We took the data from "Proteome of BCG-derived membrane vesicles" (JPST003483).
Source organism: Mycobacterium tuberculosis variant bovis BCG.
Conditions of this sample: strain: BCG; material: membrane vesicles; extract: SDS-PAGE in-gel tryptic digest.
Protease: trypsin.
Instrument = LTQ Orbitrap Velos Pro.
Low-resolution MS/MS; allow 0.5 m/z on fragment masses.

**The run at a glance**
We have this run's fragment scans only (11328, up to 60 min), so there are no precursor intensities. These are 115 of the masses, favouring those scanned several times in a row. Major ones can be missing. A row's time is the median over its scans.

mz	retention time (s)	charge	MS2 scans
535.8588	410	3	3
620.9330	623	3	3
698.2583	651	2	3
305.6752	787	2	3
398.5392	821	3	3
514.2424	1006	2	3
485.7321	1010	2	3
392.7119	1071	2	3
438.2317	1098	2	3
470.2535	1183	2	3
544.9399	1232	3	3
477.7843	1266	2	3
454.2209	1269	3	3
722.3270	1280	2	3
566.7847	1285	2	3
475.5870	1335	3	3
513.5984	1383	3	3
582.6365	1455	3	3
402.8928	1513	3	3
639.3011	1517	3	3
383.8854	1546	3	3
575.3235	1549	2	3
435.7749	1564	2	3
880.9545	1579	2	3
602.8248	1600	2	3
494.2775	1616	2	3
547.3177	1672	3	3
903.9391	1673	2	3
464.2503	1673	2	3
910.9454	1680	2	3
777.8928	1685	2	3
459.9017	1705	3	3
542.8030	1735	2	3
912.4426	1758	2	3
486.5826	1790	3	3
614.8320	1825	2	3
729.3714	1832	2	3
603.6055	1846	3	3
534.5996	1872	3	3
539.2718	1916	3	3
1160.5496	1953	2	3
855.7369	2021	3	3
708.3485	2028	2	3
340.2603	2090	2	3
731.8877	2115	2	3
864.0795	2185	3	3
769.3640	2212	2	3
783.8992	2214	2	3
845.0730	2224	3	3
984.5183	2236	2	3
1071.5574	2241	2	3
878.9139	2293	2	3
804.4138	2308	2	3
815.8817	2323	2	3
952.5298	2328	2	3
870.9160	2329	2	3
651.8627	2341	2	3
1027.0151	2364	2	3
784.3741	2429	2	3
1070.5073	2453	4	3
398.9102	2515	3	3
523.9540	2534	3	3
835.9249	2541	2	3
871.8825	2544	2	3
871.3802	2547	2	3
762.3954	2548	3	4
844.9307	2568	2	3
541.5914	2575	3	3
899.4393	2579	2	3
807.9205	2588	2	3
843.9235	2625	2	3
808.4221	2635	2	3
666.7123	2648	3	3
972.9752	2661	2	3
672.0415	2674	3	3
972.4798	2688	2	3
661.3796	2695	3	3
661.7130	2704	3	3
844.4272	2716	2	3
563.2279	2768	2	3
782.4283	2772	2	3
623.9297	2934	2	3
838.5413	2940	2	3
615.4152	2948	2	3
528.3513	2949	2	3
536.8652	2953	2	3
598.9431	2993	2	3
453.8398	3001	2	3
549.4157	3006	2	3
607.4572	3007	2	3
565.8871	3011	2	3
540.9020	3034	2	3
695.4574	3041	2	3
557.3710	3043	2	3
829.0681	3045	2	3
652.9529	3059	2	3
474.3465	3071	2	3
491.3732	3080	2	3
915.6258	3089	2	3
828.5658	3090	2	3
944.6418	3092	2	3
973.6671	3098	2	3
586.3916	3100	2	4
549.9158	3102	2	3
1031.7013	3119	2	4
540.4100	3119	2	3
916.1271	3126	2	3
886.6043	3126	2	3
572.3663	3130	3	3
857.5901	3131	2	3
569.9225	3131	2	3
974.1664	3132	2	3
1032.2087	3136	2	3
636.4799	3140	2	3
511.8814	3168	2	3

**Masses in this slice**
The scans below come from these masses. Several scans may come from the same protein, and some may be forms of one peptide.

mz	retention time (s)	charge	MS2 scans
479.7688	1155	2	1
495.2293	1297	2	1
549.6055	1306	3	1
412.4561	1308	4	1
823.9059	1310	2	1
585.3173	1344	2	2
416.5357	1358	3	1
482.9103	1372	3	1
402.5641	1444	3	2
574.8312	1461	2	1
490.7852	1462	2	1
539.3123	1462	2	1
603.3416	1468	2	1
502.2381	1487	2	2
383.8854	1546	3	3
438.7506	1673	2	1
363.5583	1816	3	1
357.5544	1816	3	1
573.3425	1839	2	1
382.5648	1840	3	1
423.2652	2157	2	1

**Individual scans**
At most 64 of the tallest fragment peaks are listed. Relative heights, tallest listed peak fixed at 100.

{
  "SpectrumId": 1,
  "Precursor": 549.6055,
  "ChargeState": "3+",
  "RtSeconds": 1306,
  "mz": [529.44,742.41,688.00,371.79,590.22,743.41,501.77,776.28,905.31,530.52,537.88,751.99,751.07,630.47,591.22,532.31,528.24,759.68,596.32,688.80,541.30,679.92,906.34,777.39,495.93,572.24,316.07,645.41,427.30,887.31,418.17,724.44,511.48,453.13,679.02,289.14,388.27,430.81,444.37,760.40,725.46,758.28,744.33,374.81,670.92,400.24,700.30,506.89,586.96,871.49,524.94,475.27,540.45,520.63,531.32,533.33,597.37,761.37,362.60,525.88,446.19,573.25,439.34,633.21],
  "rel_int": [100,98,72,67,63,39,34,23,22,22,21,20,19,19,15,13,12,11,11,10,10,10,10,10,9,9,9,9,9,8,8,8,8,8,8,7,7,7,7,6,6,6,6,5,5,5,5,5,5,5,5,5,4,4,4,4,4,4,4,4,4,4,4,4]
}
Candidate peptides:
1. GSKDSDWEPVKEAAK (prob. 99%)
Protein: Type 1 encapsulin shell protein (enc, I6WZG6)
Peak identities: 289.14 -> y3 | 371.79 -> y7²⁺ | 388.27 -> b4 | 400.24 -> y4-H2O | 418.17 -> y4 | 475.27 -> b5 | 501.77 -> b9²⁺ or y13³⁺ | 528.24 -> y5-H2O | 529.44 -> y9²⁺ | 572.24 -> b6-H2O | 586.96 -> y10²⁺ | 590.22 -> b6 | 591.22 -> b6 isotope | 630.47 -> y11²⁺ | 645.41 -> y6 | 679.92 -> b12²⁺ | 688.00 -> y12²⁺ | 742.41 -> y7 | 743.41 -> y7 isotope | 751.07 -> b14²⁺ | 751.99 -> y13²⁺ | 758.28 -> b7-H2O | 776.28 -> b7 | 777.39 -> b7 isotope | 871.49 -> y8 | 887.31 -> b8-H2O | 905.31 -> b8 | 906.34 -> b8 isotope

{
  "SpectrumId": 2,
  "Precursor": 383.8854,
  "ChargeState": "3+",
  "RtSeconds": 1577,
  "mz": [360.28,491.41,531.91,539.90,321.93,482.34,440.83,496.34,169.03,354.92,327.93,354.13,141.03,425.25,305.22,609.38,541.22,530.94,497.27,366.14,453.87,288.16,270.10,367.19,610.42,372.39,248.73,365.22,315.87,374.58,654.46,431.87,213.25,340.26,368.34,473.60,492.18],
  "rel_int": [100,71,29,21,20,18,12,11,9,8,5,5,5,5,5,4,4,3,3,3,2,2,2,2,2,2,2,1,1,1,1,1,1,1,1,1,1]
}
Candidate peptides:
1. APTN[Deamidated]GVIAHLR (prob. 95%)
Protein: Type 1 encapsulin shell protein (enc, I6WZG6)
Peak identities: 141.03 -> a2 | 169.03 -> b2 | 270.10 -> b3 | 288.16 -> y2 | 305.22 -> y5²⁺ | 321.93 -> y9-H2O³⁺ | 360.28 -> y10³⁺ | 425.25 -> y3 | 440.83 -> y8²⁺ | 482.34 -> y9-H2O²⁺ | 491.41 -> y9²⁺ | 496.34 -> y4 | 497.27 -> y4 isotope | 530.94 -> y10-H2O²⁺ | 539.90 -> y10²⁺ | 541.22 -> b6 | 609.38 -> y5 | 610.42 -> y5 isotope

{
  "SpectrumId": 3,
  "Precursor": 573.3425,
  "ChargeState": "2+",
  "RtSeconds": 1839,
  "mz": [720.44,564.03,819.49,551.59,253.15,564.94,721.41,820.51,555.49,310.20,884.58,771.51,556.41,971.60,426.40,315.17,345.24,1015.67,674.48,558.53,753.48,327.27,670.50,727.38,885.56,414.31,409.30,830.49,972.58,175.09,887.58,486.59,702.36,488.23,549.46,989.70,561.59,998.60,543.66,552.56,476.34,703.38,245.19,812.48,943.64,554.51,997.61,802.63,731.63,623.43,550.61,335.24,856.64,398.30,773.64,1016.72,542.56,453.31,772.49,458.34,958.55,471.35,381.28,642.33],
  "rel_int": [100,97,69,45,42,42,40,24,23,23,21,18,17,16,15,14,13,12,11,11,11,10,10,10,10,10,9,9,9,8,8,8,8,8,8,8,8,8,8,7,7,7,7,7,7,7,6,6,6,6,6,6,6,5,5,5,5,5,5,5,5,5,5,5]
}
Candidate peptides:
1. [Carbamidomethyl]-LRVPFTLSR (prob. 85%)
Protein: Type 1 encapsulin shell protein (enc, I6WZG6)
Peak identities: 175.09 -> y1 | 245.19 -> y2-NH3 | 310.20 -> b2-NH3 | 327.27 -> b2 | 398.30 -> a3 | 409.30 -> b3-NH3 | 426.40 -> b3 | 458.34 -> y4-H2O | 476.34 -> y4 | 564.03 -> parent-H2O²⁺ | 623.43 -> y5 | 670.50 -> b5 | 702.36 -> y6-H2O | 720.44 -> y6 | 721.41 -> y6 isotope | 753.48 -> b6-H2O | 771.51 -> b6 | 772.49 -> b6 isotope | 819.49 -> y7 | 820.51 -> y7 isotope | 856.64 -> a7 | 884.58 -> b7 | 885.56 -> b7 isotope | 943.64 -> a8 | 958.55 -> y8-NH3 | 971.60 -> b8 | 972.58 -> b8 isotope

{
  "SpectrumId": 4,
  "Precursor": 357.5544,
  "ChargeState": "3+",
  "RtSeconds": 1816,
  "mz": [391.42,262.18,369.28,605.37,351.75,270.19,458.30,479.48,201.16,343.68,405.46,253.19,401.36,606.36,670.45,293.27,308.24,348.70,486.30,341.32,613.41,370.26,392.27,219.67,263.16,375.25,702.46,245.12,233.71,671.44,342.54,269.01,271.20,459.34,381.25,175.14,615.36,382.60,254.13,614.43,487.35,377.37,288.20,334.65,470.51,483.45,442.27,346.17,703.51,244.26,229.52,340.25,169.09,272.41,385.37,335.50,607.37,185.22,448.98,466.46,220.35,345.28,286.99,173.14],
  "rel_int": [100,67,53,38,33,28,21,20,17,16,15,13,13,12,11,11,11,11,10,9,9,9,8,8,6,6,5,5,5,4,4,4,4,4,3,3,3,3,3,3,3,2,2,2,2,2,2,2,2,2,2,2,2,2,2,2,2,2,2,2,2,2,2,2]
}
Candidate peptides:
1. LRVPFT[Dehydrated]LSR (prob. 90%)
Protein: Type 1 encapsulin shell protein (enc, I6WZG6)
Peak identities: 175.14 -> y1 | 233.71 -> b4²⁺ | 244.26 -> y2-H2O | 245.12 -> y2-NH3 | 253.19 -> b2-NH3 | 262.18 -> y2 | 270.19 -> b2 | 341.32 -> a3 | 348.70 -> b6²⁺ | 369.28 -> b3 | 370.26 -> b3 isotope | 375.25 -> y3 | 401.36 -> y7²⁺ | 405.46 -> b7²⁺ | 458.30 -> y4 | 459.34 -> y4 isotope | 479.48 -> y8²⁺ | 605.37 -> y5 | 606.36 -> y5 isotope | 613.41 -> b5 | 614.43 -> b5 isotope | 702.46 -> y6 | 703.51 -> y6 isotope

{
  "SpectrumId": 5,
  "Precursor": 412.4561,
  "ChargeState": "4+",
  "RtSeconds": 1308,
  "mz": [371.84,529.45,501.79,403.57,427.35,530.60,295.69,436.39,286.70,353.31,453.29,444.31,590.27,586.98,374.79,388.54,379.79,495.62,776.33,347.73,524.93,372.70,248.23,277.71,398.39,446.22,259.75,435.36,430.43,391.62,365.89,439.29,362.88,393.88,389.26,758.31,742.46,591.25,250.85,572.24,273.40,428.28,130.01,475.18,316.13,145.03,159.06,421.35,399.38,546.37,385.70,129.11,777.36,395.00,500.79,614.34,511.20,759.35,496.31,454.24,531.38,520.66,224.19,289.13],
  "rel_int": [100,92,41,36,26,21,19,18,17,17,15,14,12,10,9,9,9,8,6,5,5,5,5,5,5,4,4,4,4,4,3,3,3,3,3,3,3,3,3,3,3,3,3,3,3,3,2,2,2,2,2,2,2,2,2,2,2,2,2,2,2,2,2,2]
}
Same neutral mass as scan 1, in a different charge state and at about the same time. The peaks in common include that scan's b5, b6, b7, y7, y7²⁺, y9²⁺ and y10²⁺.
Candidate peptides:
1. GSKDSDWEPVKEAAK (prob. 99%)
Protein: Type 1 encapsulin shell protein (enc, I6WZG6)
Peak identities: 145.03 -> b2 | 159.06 -> Imm-W | 295.69 -> b6²⁺ | 353.31 -> y9³⁺ | 371.84 -> y7²⁺ | 379.79 -> b7-H2O²⁺ | 388.54 -> b7²⁺ | 427.35 -> y8-H2O²⁺ | 436.39 -> y8²⁺ | 444.31 -> b8-H2O²⁺ | 453.29 -> b8²⁺ | 475.18 -> b5 | 501.79 -> b9²⁺ or y13³⁺ | 529.45 -> y9²⁺ | 546.37 -> y5 | 572.24 -> b6-H2O | 586.98 -> y10²⁺ | 590.27 -> b6 | 591.25 -> b6 isotope | 742.46 -> y7 | 776.33 -> b7 | 777.36 -> b7 isotope

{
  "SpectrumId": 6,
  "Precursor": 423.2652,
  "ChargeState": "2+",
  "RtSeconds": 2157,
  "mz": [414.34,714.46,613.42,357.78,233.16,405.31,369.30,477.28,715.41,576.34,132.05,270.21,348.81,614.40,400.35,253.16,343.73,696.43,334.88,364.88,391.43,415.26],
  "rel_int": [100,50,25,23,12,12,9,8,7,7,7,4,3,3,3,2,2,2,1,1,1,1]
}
Relative to scan 4, this peptide measures about 225.13 Da lighter. Shared peaks include that scan's b2, b3 and b5. Shifted by that mass: that scan's y4 to 233.16 (y2 here), y6 to 477.28 (y4 here).
Candidate peptides:
1. LRVPFTL (prob. 98%)
Protein: Type 1 encapsulin shell protein (enc, I6WZG6)
Peak identities: 132.05 -> y1 | 233.16 -> y2 | 253.16 -> b2-NH3 | 270.21 -> b2 | 357.78 -> b6²⁺ or y6-H2O²⁺ | 369.30 -> b3 | 414.34 -> parent-H2O²⁺ | 477.28 -> y4 | 576.34 -> y5 | 613.42 -> b5 | 614.40 -> b5 isotope | 696.43 -> b6-H2O | 714.46 -> b6

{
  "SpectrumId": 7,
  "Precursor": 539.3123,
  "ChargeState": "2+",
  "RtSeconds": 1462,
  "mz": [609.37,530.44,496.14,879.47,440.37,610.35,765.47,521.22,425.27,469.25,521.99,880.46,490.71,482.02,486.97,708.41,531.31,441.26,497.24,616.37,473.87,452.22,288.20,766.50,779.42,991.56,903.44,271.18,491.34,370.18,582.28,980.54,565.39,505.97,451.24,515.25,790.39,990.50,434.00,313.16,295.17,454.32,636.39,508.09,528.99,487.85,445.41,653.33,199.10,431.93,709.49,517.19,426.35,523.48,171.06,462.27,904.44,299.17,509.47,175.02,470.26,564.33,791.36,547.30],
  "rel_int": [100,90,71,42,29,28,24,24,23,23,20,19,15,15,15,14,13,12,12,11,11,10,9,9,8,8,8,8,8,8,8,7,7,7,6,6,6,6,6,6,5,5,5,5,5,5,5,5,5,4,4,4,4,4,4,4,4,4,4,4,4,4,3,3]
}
Relative to scan 2, this peptide measures about 72.02 Da lighter. The peaks in common include that scan's y2, y3, y4, y5 and y8²⁺. Shifted by that mass: that scan's b6 to 469.25 (b5 here).
Candidate peptides:
1. PTNGVIAHLR (prob. 99%)
Protein: Type 1 encapsulin shell protein (enc, I6WZG6)
Peak identities: 171.06 -> a2 | 175.02 -> y1 | 199.10 -> b2 | 271.18 -> y2-NH3 | 288.20 -> y2 | 295.17 -> b3-H2O | 313.16 -> b3 | 370.18 -> b4 | 425.27 -> y3 | 426.35 -> y3 isotope | 440.37 -> y8²⁺ | 451.24 -> b5-H2O | 452.22 -> b5-NH3 | 469.25 -> b5 | 470.26 -> b5 isotope | 482.02 -> y9-H2O²⁺ | 490.71 -> y9²⁺ | 496.14 -> y4 | 497.24 -> y4 isotope | 530.44 -> parent-H2O²⁺ | 564.33 -> b6-H2O | 565.39 -> b6-NH3 | 582.28 -> b6 | 609.37 -> y5 | 610.35 -> y5 isotope | 636.39 -> b7-NH3 | 653.33 -> b7 | 708.41 -> y6 | 709.49 -> y6 isotope | 765.47 -> y7 | 766.50 -> y7 isotope | 790.39 -> b8 | 791.36 -> b8 isotope | 879.47 -> y8 | 880.46 -> y8 isotope | 903.44 -> b9 | 904.44 -> b9 isotope | 980.54 -> y9

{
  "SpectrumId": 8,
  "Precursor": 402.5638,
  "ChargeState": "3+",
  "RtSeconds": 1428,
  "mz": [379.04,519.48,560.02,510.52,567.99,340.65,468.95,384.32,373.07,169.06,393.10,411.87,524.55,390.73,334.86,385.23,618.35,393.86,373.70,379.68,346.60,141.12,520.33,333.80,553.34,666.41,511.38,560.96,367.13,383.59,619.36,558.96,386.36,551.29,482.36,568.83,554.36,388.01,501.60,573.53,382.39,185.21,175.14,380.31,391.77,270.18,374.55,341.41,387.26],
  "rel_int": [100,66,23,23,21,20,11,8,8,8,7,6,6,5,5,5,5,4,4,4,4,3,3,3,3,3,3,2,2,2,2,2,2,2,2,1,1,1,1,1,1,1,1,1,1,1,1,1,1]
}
Against scan 2, the neutral mass is about 56.04 Da heavier. Recurring here: scan 2's b2. Moved by the same mass, divided by the ion's charge: that scan's y8²⁺ to 468.95, y9²⁺ to 519.48, y10²⁺ to 567.99, y10³⁺ to 379.04.
Candidate peptides:
1. APTNGVIAH[Carbamidomethyl]LR (prob. 75%)
Protein: Type 1 encapsulin shell protein (enc, I6WZG6), if the peptide is right
Peak identities: 141.12 -> a2 | 169.06 -> b2 | 333.80 -> y5²⁺ | 340.65 -> y9-H2O³⁺ | 367.13 -> b4-NH3 | 373.07 -> y10-H2O³⁺ | 379.04 -> y10³⁺ | 384.32 -> b4 | 411.87 -> y7²⁺ | 468.95 -> y8²⁺ | 510.52 -> y9-H2O²⁺ | 519.48 -> y9²⁺ | 553.34 -> y4 | 554.36 -> y4 isotope | 567.99 -> y10²⁺ | 666.41 -> y5

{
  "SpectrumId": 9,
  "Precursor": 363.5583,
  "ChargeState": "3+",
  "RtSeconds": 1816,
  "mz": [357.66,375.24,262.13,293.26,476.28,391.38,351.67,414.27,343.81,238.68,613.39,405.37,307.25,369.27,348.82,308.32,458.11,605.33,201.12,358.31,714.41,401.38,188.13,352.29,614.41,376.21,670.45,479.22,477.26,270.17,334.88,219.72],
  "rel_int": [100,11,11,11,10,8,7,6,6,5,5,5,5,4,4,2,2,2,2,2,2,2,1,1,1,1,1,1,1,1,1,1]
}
Compared with scan 3, the neutral mass is about 57.02 Da lighter. Shared peaks include that scan's y4. Moved by the same mass: that scan's b3 to 369.27, b5 to 613.39, b6 to 714.41.
Candidate peptides:
1. LRVPFTLSR (prob. 99%)
Protein: Type 1 encapsulin shell protein (enc, I6WZG6)
Peak identities: 238.68 -> y4²⁺ | 262.13 -> y2 | 307.25 -> b5²⁺ | 348.82 -> b6-H2O²⁺ | 351.67 -> y6-H2O²⁺ | 369.27 -> b3 | 375.24 -> y3 | 376.21 -> y3 isotope | 405.37 -> b7-H2O²⁺ | 414.27 -> b7²⁺ | 476.28 -> y4 | 477.26 -> y4 isotope | 605.33 -> y5-H2O | 613.39 -> b5 | 614.41 -> b5 isotope | 714.41 -> b6

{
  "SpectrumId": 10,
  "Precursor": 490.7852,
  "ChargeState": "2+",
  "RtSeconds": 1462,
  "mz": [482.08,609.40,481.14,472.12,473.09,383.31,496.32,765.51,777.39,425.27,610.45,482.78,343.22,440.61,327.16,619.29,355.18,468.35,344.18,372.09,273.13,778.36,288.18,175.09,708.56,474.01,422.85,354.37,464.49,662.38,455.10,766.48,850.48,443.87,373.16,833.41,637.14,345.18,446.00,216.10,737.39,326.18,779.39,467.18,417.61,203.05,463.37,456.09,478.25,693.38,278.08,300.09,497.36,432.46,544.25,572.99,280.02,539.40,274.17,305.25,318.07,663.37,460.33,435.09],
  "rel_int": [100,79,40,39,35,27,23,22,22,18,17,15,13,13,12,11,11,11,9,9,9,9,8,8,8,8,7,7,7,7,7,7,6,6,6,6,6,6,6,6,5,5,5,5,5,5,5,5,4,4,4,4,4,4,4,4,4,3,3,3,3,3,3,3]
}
Compared with scan 7, this peptide measures about 97.05 Da lighter. Recurring here: scan 7's y1, y2, y3, y4, y5, y6, y7 and y8²⁺. Moved by the same mass: that scan's b3 to 216.10 (b2 here), b4 to 273.13 (b3 here), b5 to 372.09 (b4 here), b8 to 693.38 (b7 here).
Candidate peptides:
1. TNGVIAHLR (prob. 99%)
Protein: Type 1 encapsulin shell protein (enc, I6WZG6)
Peak identities: 175.09 -> y1 | 216.10 -> b2 | 273.13 -> b3 | 288.18 -> y2 | 305.25 -> y5²⁺ | 355.18 -> b4-NH3 | 372.09 -> b4 | 383.31 -> y7²⁺ | 425.27 -> y3 | 440.61 -> y8²⁺ | 467.18 -> b5-H2O | 468.35 -> b5-NH3 | 482.08 -> parent-H2O²⁺ | 496.32 -> y4 | 497.36 -> y4 isotope | 609.40 -> y5 | 610.45 -> y5 isotope | 693.38 -> b7 | 708.56 -> y6 | 765.51 -> y7 | 766.48 -> y7 isotope

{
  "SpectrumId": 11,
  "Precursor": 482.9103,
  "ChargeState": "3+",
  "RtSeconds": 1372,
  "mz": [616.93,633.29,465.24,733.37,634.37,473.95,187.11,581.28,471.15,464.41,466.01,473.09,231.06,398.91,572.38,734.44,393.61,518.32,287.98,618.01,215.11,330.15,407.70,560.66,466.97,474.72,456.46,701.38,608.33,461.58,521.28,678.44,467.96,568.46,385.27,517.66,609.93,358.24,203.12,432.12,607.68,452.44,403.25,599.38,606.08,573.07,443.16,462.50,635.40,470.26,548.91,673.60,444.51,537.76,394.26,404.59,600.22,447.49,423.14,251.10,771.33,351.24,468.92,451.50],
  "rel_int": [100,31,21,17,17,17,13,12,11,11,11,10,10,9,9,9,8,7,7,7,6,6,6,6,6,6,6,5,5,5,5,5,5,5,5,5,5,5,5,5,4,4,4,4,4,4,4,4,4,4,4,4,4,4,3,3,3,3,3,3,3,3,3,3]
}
Candidate peptides:
1. TLSRNEIDDVER (prob. 99%)
Protein: Type 1 encapsulin shell protein (enc, I6WZG6)
Peak identities: 187.11 -> a2 | 215.11 -> b2 | 398.91 -> b7-H2O²⁺ | 403.25 -> y3 | 465.24 -> b8²⁺ | 518.32 -> y4 | 572.38 -> b5 or b10²⁺ | 616.93 -> y10²⁺ | 633.29 -> y5 | 634.37 -> y5 isotope | 701.38 -> b6

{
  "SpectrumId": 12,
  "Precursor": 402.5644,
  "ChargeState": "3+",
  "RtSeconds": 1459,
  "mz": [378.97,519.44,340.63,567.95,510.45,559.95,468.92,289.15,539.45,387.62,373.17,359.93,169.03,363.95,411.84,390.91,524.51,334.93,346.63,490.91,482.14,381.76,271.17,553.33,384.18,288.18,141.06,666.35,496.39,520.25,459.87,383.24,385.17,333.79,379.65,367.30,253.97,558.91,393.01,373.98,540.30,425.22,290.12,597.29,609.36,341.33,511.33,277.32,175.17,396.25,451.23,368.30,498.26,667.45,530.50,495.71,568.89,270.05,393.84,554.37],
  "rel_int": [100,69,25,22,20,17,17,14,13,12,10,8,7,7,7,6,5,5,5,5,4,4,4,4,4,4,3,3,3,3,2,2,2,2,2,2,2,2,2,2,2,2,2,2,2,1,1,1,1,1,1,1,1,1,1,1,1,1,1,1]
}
Compared with scan 2, the neutral mass is about 56.04 Da heavier. Shared peaks include scan 2's b2 and y2. Moved by the same mass, divided by the ion's charge: that scan's y8²⁺ to 468.92, y9²⁺ to 519.44, y10²⁺ to 567.95, y10³⁺ to 378.97.
Candidate peptides:
1. APTNGVIAH[Carbamidomethyl]LR (prob. 70%)
Protein: Type 1 encapsulin shell protein (enc, I6WZG6), if the peptide is right
Peak identities: 141.06 -> a2 | 169.03 -> b2 | 288.18 -> y2 | 333.79 -> y5²⁺ | 340.63 -> y9-H2O³⁺ | 378.97 -> y10³⁺ | 383.24 -> y6²⁺ | 384.18 -> b4 | 411.84 -> y7²⁺ | 468.92 -> y8²⁺ | 482.14 -> y3 | 510.45 -> y9-H2O²⁺ | 519.44 -> y9²⁺ | 553.33 -> y4 | 554.37 -> y4 isotope | 567.95 -> y10²⁺ | 666.35 -> y5 | 667.45 -> y5 isotope

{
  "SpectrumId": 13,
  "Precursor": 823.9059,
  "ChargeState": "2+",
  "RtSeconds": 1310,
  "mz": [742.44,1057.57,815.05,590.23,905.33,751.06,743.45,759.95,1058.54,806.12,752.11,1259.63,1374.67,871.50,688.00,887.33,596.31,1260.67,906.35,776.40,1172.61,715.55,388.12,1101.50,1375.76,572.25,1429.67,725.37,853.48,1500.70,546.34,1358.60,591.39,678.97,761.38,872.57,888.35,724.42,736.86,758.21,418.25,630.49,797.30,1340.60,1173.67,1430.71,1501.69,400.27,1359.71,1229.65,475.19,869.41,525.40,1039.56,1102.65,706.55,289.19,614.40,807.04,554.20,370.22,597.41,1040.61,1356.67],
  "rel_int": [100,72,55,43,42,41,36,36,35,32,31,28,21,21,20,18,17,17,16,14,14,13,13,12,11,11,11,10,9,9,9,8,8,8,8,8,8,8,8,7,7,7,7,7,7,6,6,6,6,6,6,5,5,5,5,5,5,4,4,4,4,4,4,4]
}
The same neutral mass as scan 5, at another charge and at about the same time. The peaks in common include that scan's b5, b6, b7, y5 and y7.
Candidate peptides:
1. GSKDSDWEPVKEAAK (prob. 99%)
Protein: Type 1 encapsulin shell protein (enc, I6WZG6)
Peak identities: 289.19 -> y3 | 370.22 -> b4-H2O | 388.12 -> b4 | 400.27 -> y4-H2O | 418.25 -> y4 | 475.19 -> b5 | 546.34 -> y5 | 572.25 -> b6-H2O | 590.23 -> b6 | 591.39 -> b6 isotope | 630.49 -> y11²⁺ | 678.97 -> y12-H2O²⁺ | 688.00 -> y12²⁺ | 715.55 -> b13²⁺ | 724.42 -> y7-H2O | 725.37 -> y7-NH3 | 742.44 -> y7 | 743.45 -> y7 isotope | 751.06 -> b14²⁺ | 758.21 -> b7-H2O | 776.40 -> b7 | 815.05 -> parent-H2O²⁺ | 853.48 -> y8-H2O | 871.50 -> y8 | 872.57 -> y8 isotope | 887.33 -> b8-H2O | 905.33 -> b8 | 906.35 -> b8 isotope | 1039.56 -> y9-H2O | 1057.57 -> y9 | 1058.54 -> y9 isotope | 1101.50 -> b10 | 1102.65 -> b10 isotope | 1172.61 -> y10 | 1173.67 -> y10 isotope | 1229.65 -> b11 | 1259.63 -> y11 | 1260.67 -> y11 isotope | 1340.60 -> b12-H2O | 1356.67 -> y12-H2O | 1358.60 -> b12 | 1359.71 -> b12 isotope | 1374.67 -> y12 | 1375.76 -> y12 isotope | 1429.67 -> b13 | 1430.71 -> b13 isotope | 1500.70 -> b14 | 1501.69 -> b14 isotope

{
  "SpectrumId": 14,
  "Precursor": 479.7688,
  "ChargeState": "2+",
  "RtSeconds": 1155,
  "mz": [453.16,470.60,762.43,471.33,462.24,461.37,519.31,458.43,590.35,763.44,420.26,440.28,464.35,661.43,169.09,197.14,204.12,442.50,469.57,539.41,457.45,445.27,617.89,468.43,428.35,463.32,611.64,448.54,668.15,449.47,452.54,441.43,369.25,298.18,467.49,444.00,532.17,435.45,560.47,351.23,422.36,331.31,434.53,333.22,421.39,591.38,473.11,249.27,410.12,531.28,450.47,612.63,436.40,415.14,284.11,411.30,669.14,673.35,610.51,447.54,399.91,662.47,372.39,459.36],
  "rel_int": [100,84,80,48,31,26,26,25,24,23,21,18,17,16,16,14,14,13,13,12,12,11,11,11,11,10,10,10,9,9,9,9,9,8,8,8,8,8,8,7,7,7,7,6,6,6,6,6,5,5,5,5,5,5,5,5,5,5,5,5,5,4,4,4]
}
Candidate peptides:
1. PVTAAVSTGR (prob. 99%)
Protein: Type 1 encapsulin shell protein (enc, I6WZG6)
Peak identities: 169.09 -> a2 | 197.14 -> b2 | 298.18 -> b3 | 331.31 -> y7²⁺ | 333.22 -> y3 | 351.23 -> b4-H2O | 369.25 -> b4 | 420.26 -> y4 | 421.39 -> y4 isotope | 440.28 -> b5 | 470.60 -> parent-H2O²⁺ | 519.31 -> y5 | 539.41 -> b6 | 590.35 -> y6 | 591.38 -> y6 isotope | 661.43 -> y7 | 662.47 -> y7 isotope | 762.43 -> y8 | 763.44 -> y8 isotope

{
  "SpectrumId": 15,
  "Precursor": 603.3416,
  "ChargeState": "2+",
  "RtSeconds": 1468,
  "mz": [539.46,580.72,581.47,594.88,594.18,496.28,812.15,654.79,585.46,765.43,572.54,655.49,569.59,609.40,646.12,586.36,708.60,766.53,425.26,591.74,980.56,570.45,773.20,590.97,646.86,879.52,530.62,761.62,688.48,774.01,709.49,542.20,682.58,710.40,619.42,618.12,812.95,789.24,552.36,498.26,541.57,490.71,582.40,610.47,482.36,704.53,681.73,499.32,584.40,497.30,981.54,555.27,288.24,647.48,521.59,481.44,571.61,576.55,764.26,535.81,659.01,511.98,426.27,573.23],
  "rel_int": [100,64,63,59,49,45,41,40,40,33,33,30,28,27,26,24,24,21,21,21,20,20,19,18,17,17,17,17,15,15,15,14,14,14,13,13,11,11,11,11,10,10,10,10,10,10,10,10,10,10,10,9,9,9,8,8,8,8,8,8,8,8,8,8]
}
Against scan 2, this peptide measures about 56.03 Da heavier. The peaks in common include scan 2's y2, y3, y4, y5 and y10²⁺.
Candidate peptides:
1. [Carbamidomethyl]-APTNGVIAHLR (prob. 70%)
Protein: Type 1 encapsulin shell protein (enc, I6WZG6), if the peptide is right
Peak identities: 288.24 -> y2 | 425.26 -> y3 | 426.27 -> y3 isotope | 496.28 -> y4 | 497.30 -> y4 isotope | 498.26 -> b5 | 539.46 -> y10²⁺ | 594.18 -> parent-H2O²⁺ | 609.40 -> y5 | 610.47 -> y5 isotope | 765.43 -> y7 | 879.52 -> y8 | 980.56 -> y9 | 981.54 -> y9 isotope

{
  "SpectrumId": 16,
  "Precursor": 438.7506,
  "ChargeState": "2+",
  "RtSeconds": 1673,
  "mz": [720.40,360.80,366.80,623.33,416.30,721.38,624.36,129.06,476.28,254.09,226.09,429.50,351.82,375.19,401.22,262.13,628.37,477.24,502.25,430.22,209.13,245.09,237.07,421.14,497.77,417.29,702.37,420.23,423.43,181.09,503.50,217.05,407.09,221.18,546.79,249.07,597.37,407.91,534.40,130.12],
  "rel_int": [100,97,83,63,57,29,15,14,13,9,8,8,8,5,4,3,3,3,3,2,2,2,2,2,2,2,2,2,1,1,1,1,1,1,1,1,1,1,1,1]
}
Against scan 9, this peptide measures about 212.17 Da lighter. Recurring here: that scan's y2, y3 and y4. Shifted by that mass: that scan's b5 to 401.22 (b3 here), b6 to 502.25 (b4 here).
Candidate peptides:
1. [Carbamidomethyl]-VPFTLSR (prob. 85%)
Protein: Type 1 encapsulin shell protein (enc, I6WZG6)
Peak identities: 129.06 -> a1 | 226.09 -> a2 | 245.09 -> y2-NH3 | 254.09 -> b2 | 262.13 -> y2 | 360.80 -> y6²⁺ | 375.19 -> y3 | 401.22 -> b3 | 476.28 -> y4 | 477.24 -> y4 isotope | 502.25 -> b4 | 623.33 -> y5 | 624.36 -> y5 isotope | 720.40 -> y6 | 721.38 -> y6 isotope

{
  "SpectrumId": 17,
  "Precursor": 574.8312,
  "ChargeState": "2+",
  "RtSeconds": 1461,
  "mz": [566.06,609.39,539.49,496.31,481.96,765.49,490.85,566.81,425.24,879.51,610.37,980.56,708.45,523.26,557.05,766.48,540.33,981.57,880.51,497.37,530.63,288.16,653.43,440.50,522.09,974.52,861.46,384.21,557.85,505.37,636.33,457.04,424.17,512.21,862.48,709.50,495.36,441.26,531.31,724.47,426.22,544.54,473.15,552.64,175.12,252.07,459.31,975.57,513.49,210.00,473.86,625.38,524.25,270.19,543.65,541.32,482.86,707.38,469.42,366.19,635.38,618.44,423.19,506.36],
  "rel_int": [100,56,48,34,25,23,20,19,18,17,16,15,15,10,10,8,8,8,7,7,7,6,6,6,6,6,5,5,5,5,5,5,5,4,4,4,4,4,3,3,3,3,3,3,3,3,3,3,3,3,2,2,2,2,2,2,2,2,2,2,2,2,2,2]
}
Compared with scan 2, this peptide measures about 0.99 Da lighter. Shared peaks include that scan's y2, y3, y4, y5 and y10²⁺.
Candidate peptides:
1. APTNGVIAHLR (prob. 99%)
Protein: Type 1 encapsulin shell protein (enc, I6WZG6)
Peak identities: 175.12 -> y1 | 252.07 -> b3-H2O | 288.16 -> y2 | 366.19 -> b4-H2O | 384.21 -> b4 | 423.19 -> b5-H2O | 424.17 -> b5-NH3 | 425.24 -> y3 | 426.22 -> y3 isotope | 441.26 -> b5 | 481.96 -> y9-H2O²⁺ | 490.85 -> y9²⁺ | 496.31 -> y4 | 497.37 -> y4 isotope | 523.26 -> b6-NH3 | 524.25 -> b6-NH3 isotope | 539.49 -> y10²⁺ | 566.06 -> parent-H2O²⁺ | 566.81 -> parent-NH3²⁺ | 609.39 -> y5 | 610.37 -> y5 isotope | 625.38 -> a7 | 635.38 -> b7-H2O | 636.33 -> b7-NH3 | 653.43 -> b7 | 707.38 -> b8-NH3 | 708.45 -> y6 | 709.50 -> y6 isotope | 724.47 -> b8 | 765.49 -> y7 | 766.48 -> y7 isotope | 861.46 -> b9 | 879.51 -> y8 | 880.51 -> y8 isotope | 974.52 -> b10 | 975.57 -> b10 isotope | 980.56 -> y9 | 981.57 -> y9 isotope

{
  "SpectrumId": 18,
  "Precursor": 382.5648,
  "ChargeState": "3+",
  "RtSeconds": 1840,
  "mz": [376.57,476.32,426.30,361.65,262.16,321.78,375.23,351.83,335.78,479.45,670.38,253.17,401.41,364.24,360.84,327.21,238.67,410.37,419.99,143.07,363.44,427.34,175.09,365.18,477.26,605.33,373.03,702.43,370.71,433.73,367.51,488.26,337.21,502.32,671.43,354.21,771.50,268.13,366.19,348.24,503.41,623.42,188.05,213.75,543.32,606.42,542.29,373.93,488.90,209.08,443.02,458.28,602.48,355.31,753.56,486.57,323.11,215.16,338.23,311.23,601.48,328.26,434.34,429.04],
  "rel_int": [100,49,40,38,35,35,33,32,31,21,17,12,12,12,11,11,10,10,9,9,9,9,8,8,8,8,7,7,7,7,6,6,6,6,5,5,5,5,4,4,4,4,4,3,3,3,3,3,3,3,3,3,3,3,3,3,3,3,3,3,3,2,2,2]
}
The same neutral mass as scan 3, at another charge and at about the same time. Shared peaks include that scan's b2, b3, b5, b6, y1, y4 and y5.
Candidate peptides:
1. [Carbamidomethyl]-LRVPFTLSR (prob. 85%)
Protein: Type 1 encapsulin shell protein (enc, I6WZG6)
Peak identities: 143.07 -> a1 | 175.09 -> y1 | 238.67 -> y4²⁺ | 253.17 -> b4-H2O²⁺ | 262.16 -> y2 | 327.21 -> b2 | 335.78 -> b5²⁺ | 351.83 -> y6-H2O²⁺ | 360.84 -> y6²⁺ | 375.23 -> y3 | 376.57 -> parent-H2O³⁺ | 401.41 -> y7-H2O²⁺ | 410.37 -> y7²⁺ | 426.30 -> b3 | 427.34 -> b3 isotope | 476.32 -> y4 | 477.26 -> y4 isotope | 479.45 -> y8-H2O²⁺ | 488.26 -> y8²⁺ | 623.42 -> y5 | 670.38 -> b5 | 671.43 -> b5 isotope | 771.50 -> b6

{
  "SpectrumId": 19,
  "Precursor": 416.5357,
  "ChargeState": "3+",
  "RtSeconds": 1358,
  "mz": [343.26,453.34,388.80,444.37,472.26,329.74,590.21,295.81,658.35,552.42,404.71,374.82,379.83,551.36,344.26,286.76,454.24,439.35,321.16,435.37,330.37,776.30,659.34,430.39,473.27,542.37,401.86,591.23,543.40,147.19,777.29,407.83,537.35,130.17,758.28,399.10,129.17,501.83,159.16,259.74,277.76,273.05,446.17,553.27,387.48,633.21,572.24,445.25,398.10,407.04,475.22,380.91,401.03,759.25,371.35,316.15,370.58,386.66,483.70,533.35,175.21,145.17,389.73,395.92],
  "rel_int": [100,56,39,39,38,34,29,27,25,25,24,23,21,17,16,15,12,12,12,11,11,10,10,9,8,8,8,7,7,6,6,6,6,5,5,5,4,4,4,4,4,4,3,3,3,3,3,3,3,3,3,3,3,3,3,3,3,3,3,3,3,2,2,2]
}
Relative to scan 1, the neutral mass is about 399.21 Da lighter. Shared peaks include scan 1's b5, b6 and b7. Shifted by that mass, divided by the ion's charge: scan 1's b14²⁺ to 551.36 (b10²⁺ here), y7 to 343.26 (y3 here), y8 to 472.26 (y4 here), y9²⁺ to 329.74 (y5²⁺ here), y13²⁺ to 552.42 (y9²⁺ here).
Candidate peptides:
1. GSKDSDWEPVK (prob. 99%)
Protein: Type 1 encapsulin shell protein (enc, I6WZG6)
Peak identities: 145.17 -> b2 | 147.19 -> y1 | 159.16 -> Imm-W | 273.05 -> b3 | 286.76 -> b6-H2O²⁺ | 295.81 -> b6²⁺ | 321.16 -> y5-NH3²⁺ or y5-H2O²⁺ | 329.74 -> y5²⁺ | 343.26 -> y3 | 379.83 -> b7-H2O²⁺ | 388.80 -> b7²⁺ | 444.37 -> b8-H2O²⁺ | 453.34 -> b8²⁺ | 472.26 -> y4 | 473.27 -> y4 isotope | 475.22 -> b5 | 501.83 -> b9²⁺ | 542.37 -> b10-H2O²⁺ | 551.36 -> b10²⁺ | 552.42 -> y9²⁺ | 572.24 -> b6-H2O | 590.21 -> b6 | 591.23 -> b6 isotope | 658.35 -> y5 | 659.34 -> y5 isotope | 758.28 -> b7-H2O | 776.30 -> b7 | 777.29 -> b7 isotope

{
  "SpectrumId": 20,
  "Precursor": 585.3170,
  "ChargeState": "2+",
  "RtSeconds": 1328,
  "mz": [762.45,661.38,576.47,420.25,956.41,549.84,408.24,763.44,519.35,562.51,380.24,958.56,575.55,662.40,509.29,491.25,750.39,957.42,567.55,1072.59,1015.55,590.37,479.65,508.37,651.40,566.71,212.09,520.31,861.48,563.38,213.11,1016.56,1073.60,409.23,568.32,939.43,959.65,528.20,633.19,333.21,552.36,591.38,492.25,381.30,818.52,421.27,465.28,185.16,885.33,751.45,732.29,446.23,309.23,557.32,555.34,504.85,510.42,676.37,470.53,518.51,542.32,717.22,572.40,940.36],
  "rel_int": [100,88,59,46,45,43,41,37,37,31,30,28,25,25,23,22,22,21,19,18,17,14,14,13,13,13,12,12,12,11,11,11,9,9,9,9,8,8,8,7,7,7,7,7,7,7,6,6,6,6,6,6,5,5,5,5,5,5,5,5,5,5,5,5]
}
Relative to scan 14, the neutral mass is about 211.10 Da heavier. Recurring here: that scan's y3, y4, y5, y6, y7 and y8. Moved by the same mass: that scan's b2 to 408.24 (b5 here), b3 to 509.29 (b6 here), b5 to 651.40 (b8 here), b6 to 750.39 (b9 here).
Candidate peptides:
1. PGGPVTAAVSTGR (prob. 99%)
Protein: Type 1 encapsulin shell protein (enc, I6WZG6)
Peak identities: 212.09 -> b3 | 309.23 -> b4 | 333.21 -> y3 | 380.24 -> a5 | 408.24 -> b5 | 409.23 -> b5 isotope | 420.25 -> y4 | 421.27 -> y4 isotope | 491.25 -> b6-H2O | 492.25 -> b6-H2O isotope | 508.37 -> y11²⁺ | 509.29 -> b6 | 510.42 -> b6 isotope | 519.35 -> y5 | 520.31 -> y5 isotope | 552.36 -> a7 | 572.40 -> y6-H2O | 576.47 -> parent-H2O²⁺ | 590.37 -> y6 | 591.38 -> y6 isotope | 651.40 -> b8 | 661.38 -> y7 | 662.40 -> y7 isotope | 750.39 -> b9 | 751.45 -> b9 isotope | 762.45 -> y8 | 763.44 -> y8 isotope | 861.48 -> y9 | 958.56 -> y10 | 959.65 -> y10 isotope | 1015.55 -> y11 | 1016.56 -> y11 isotope | 1072.59 -> y12 | 1073.60 -> y12 isotope

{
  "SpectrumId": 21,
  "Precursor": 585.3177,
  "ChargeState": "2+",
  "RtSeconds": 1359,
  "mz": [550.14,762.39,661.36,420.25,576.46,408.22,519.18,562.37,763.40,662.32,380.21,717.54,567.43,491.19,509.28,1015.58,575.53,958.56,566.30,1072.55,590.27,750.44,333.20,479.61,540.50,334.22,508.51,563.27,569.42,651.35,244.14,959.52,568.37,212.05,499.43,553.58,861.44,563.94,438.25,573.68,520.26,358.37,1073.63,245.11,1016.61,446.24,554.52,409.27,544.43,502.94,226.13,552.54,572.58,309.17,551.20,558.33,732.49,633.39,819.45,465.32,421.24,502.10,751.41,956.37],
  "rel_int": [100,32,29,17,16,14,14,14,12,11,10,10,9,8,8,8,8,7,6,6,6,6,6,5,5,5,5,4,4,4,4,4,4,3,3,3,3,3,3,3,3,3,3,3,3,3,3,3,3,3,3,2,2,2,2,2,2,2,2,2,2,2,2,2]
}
The same precursor as scan 20. The peaks in common include that scan's y5, y6, y7, y8, y9, y10, y11 and y12.
Candidate peptides:
1. PGGPVTAAVSTGR (prob. 99%)
Protein: Type 1 encapsulin shell protein (enc, I6WZG6)
Peak identities: 212.05 -> b3 | 309.17 -> b4 | 333.20 -> y3 | 380.21 -> a5 | 408.22 -> b5 | 409.27 -> b5 isotope | 420.25 -> y4 | 421.24 -> y4 isotope | 491.19 -> b6-H2O | 509.28 -> b6 | 519.18 -> y5 | 520.26 -> y5 isotope | 562.37 -> b7-H2O | 563.27 -> b7-H2O isotope | 576.46 -> parent-H2O²⁺ | 590.27 -> y6 | 633.39 -> b8-H2O | 651.35 -> b8 | 661.36 -> y7 | 662.32 -> y7 isotope | 732.49 -> b9-H2O | 750.44 -> b9 | 751.41 -> b9 isotope | 762.39 -> y8 | 763.40 -> y8 isotope | 819.45 -> b10-H2O | 861.44 -> y9 | 958.56 -> y10 | 959.52 -> y10 isotope | 1015.58 -> y11 | 1016.61 -> y11 isotope | 1072.55 -> y12 | 1073.63 -> y12 isotope

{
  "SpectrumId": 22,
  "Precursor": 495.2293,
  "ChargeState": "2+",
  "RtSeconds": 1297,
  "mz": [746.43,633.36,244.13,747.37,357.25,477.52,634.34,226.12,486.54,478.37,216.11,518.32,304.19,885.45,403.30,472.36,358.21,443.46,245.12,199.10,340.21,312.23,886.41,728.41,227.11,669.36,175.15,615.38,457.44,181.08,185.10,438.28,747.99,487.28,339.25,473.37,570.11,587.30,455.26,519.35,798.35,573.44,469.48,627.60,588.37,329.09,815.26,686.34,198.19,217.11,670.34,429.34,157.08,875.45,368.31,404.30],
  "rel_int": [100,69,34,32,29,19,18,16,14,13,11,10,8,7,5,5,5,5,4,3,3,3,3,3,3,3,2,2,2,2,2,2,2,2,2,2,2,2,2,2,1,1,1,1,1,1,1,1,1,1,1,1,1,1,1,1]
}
Relative to scan 11, the neutral mass is about 457.27 Da lighter. Recurring here: that scan's y3, y4 and y5. Shifted by that mass: that scan's b6 to 244.13 (b2 here).
Candidate peptides:
1. NEIDDVER (prob. 99%)
Protein: Type 1 encapsulin shell protein (enc, I6WZG6)
Peak identities: 175.15 -> y1 | 216.11 -> a2 | 226.12 -> b2-H2O | 244.13 -> b2 | 304.19 -> y2 | 340.21 -> b3-NH3 | 357.25 -> b3 | 358.21 -> b3 isotope | 403.30 -> y3 | 404.30 -> y3 isotope | 438.28 -> y7²⁺ | 472.36 -> b4 | 473.37 -> b4 isotope | 486.54 -> parent-H2O²⁺ | 518.32 -> y4 | 519.35 -> y4 isotope | 587.30 -> b5 | 615.38 -> y5-H2O | 633.36 -> y5 | 634.34 -> y5 isotope | 669.36 -> b6-NH3 | 670.34 -> b6-NH3 isotope | 728.41 -> y6-H2O | 746.43 -> y6 | 747.37 -> y6 isotope

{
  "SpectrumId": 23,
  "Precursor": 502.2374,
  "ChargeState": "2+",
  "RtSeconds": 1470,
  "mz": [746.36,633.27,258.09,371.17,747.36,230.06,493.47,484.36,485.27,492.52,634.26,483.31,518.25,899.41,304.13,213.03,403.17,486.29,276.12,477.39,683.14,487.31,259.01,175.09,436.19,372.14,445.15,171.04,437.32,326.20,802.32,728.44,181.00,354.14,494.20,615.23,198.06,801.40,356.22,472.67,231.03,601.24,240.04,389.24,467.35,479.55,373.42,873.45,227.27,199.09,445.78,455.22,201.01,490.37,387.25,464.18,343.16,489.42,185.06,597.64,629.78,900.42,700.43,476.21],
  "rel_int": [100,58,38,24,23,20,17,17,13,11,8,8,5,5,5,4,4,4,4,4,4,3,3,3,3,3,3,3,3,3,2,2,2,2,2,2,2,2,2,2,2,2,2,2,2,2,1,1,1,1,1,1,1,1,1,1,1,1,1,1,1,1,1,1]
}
Relative to scan 22, this peptide measures about 14.02 Da heavier. Shared peaks include scan 22's y1, y2, y3, y4, y5 and y6. Shifted by that mass, divided by the ion's charge: scan 22's b2 to 258.09, b3 to 371.17, y7²⁺ to 445.15.
Candidate peptides:
1. NE[Methyl]IDDVER (prob. 90%)
Protein: Type 1 encapsulin shell protein (enc, I6WZG6)
Peak identities: 175.09 -> y1 | 230.06 -> a2 | 258.09 -> b2 | 304.13 -> y2 | 354.14 -> b3-NH3 | 371.17 -> b3 | 372.14 -> b3 isotope | 403.17 -> y3 | 445.15 -> y7²⁺ | 493.47 -> parent-H2O²⁺ | 518.25 -> y4 | 615.23 -> y5-H2O | 633.27 -> y5 | 634.26 -> y5 isotope | 728.44 -> y6-H2O | 746.36 -> y6 | 747.36 -> y6 isotope

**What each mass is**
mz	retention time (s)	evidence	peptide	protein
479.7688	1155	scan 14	PVTAAVSTGR	enc
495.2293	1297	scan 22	NEIDDVER	enc
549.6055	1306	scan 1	GSKDSDWEPVKEAAK	enc
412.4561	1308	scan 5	GSKDSDWEPVKEAAK	enc
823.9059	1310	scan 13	GSKDSDWEPVKEAAK	enc
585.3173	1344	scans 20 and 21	PGGPVTAAVSTGR	enc
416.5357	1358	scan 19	GSKDSDWEPVK	enc
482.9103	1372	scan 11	TLSRNEIDDVER	enc
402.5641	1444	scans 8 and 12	APTNGVIAH[Carbamidomethyl]LR (uncertain)	enc, if the peptide is right
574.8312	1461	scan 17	APTNGVIAHLR	enc
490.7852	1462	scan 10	TNGVIAHLR	enc
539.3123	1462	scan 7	PTNGVIAHLR	enc
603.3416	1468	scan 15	[Carbamidomethyl]-APTNGVIAHLR (uncertain)	enc, if the peptide is right
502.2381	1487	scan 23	NE[Methyl]IDDVER	enc
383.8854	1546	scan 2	APTN[Deamidated]GVIAHLR	enc
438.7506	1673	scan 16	[Carbamidomethyl]-VPFTLSR	enc
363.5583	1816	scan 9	LRVPFTLSR	enc
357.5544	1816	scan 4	LRVPFT[Dehydrated]LSR	enc
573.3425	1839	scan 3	[Carbamidomethyl]-LRVPFTLSR	enc
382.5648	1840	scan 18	[Carbamidomethyl]-LRVPFTLSR	enc
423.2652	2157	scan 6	LRVPFTL	enc

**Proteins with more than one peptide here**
- Scans 1, 2, 3, 4, 5, 6, 7, 9, 10, 11, 13, 14, 16, 17, 18, 19, 20, 21, 22 and 23: 12 peptides of Type 1 encapsulin shell protein (enc, I6WZG6). These scans cover residues 42-54, 60-70 and 78-109 of its 265 residues. Scans 8, 12 and 15 may belong here too.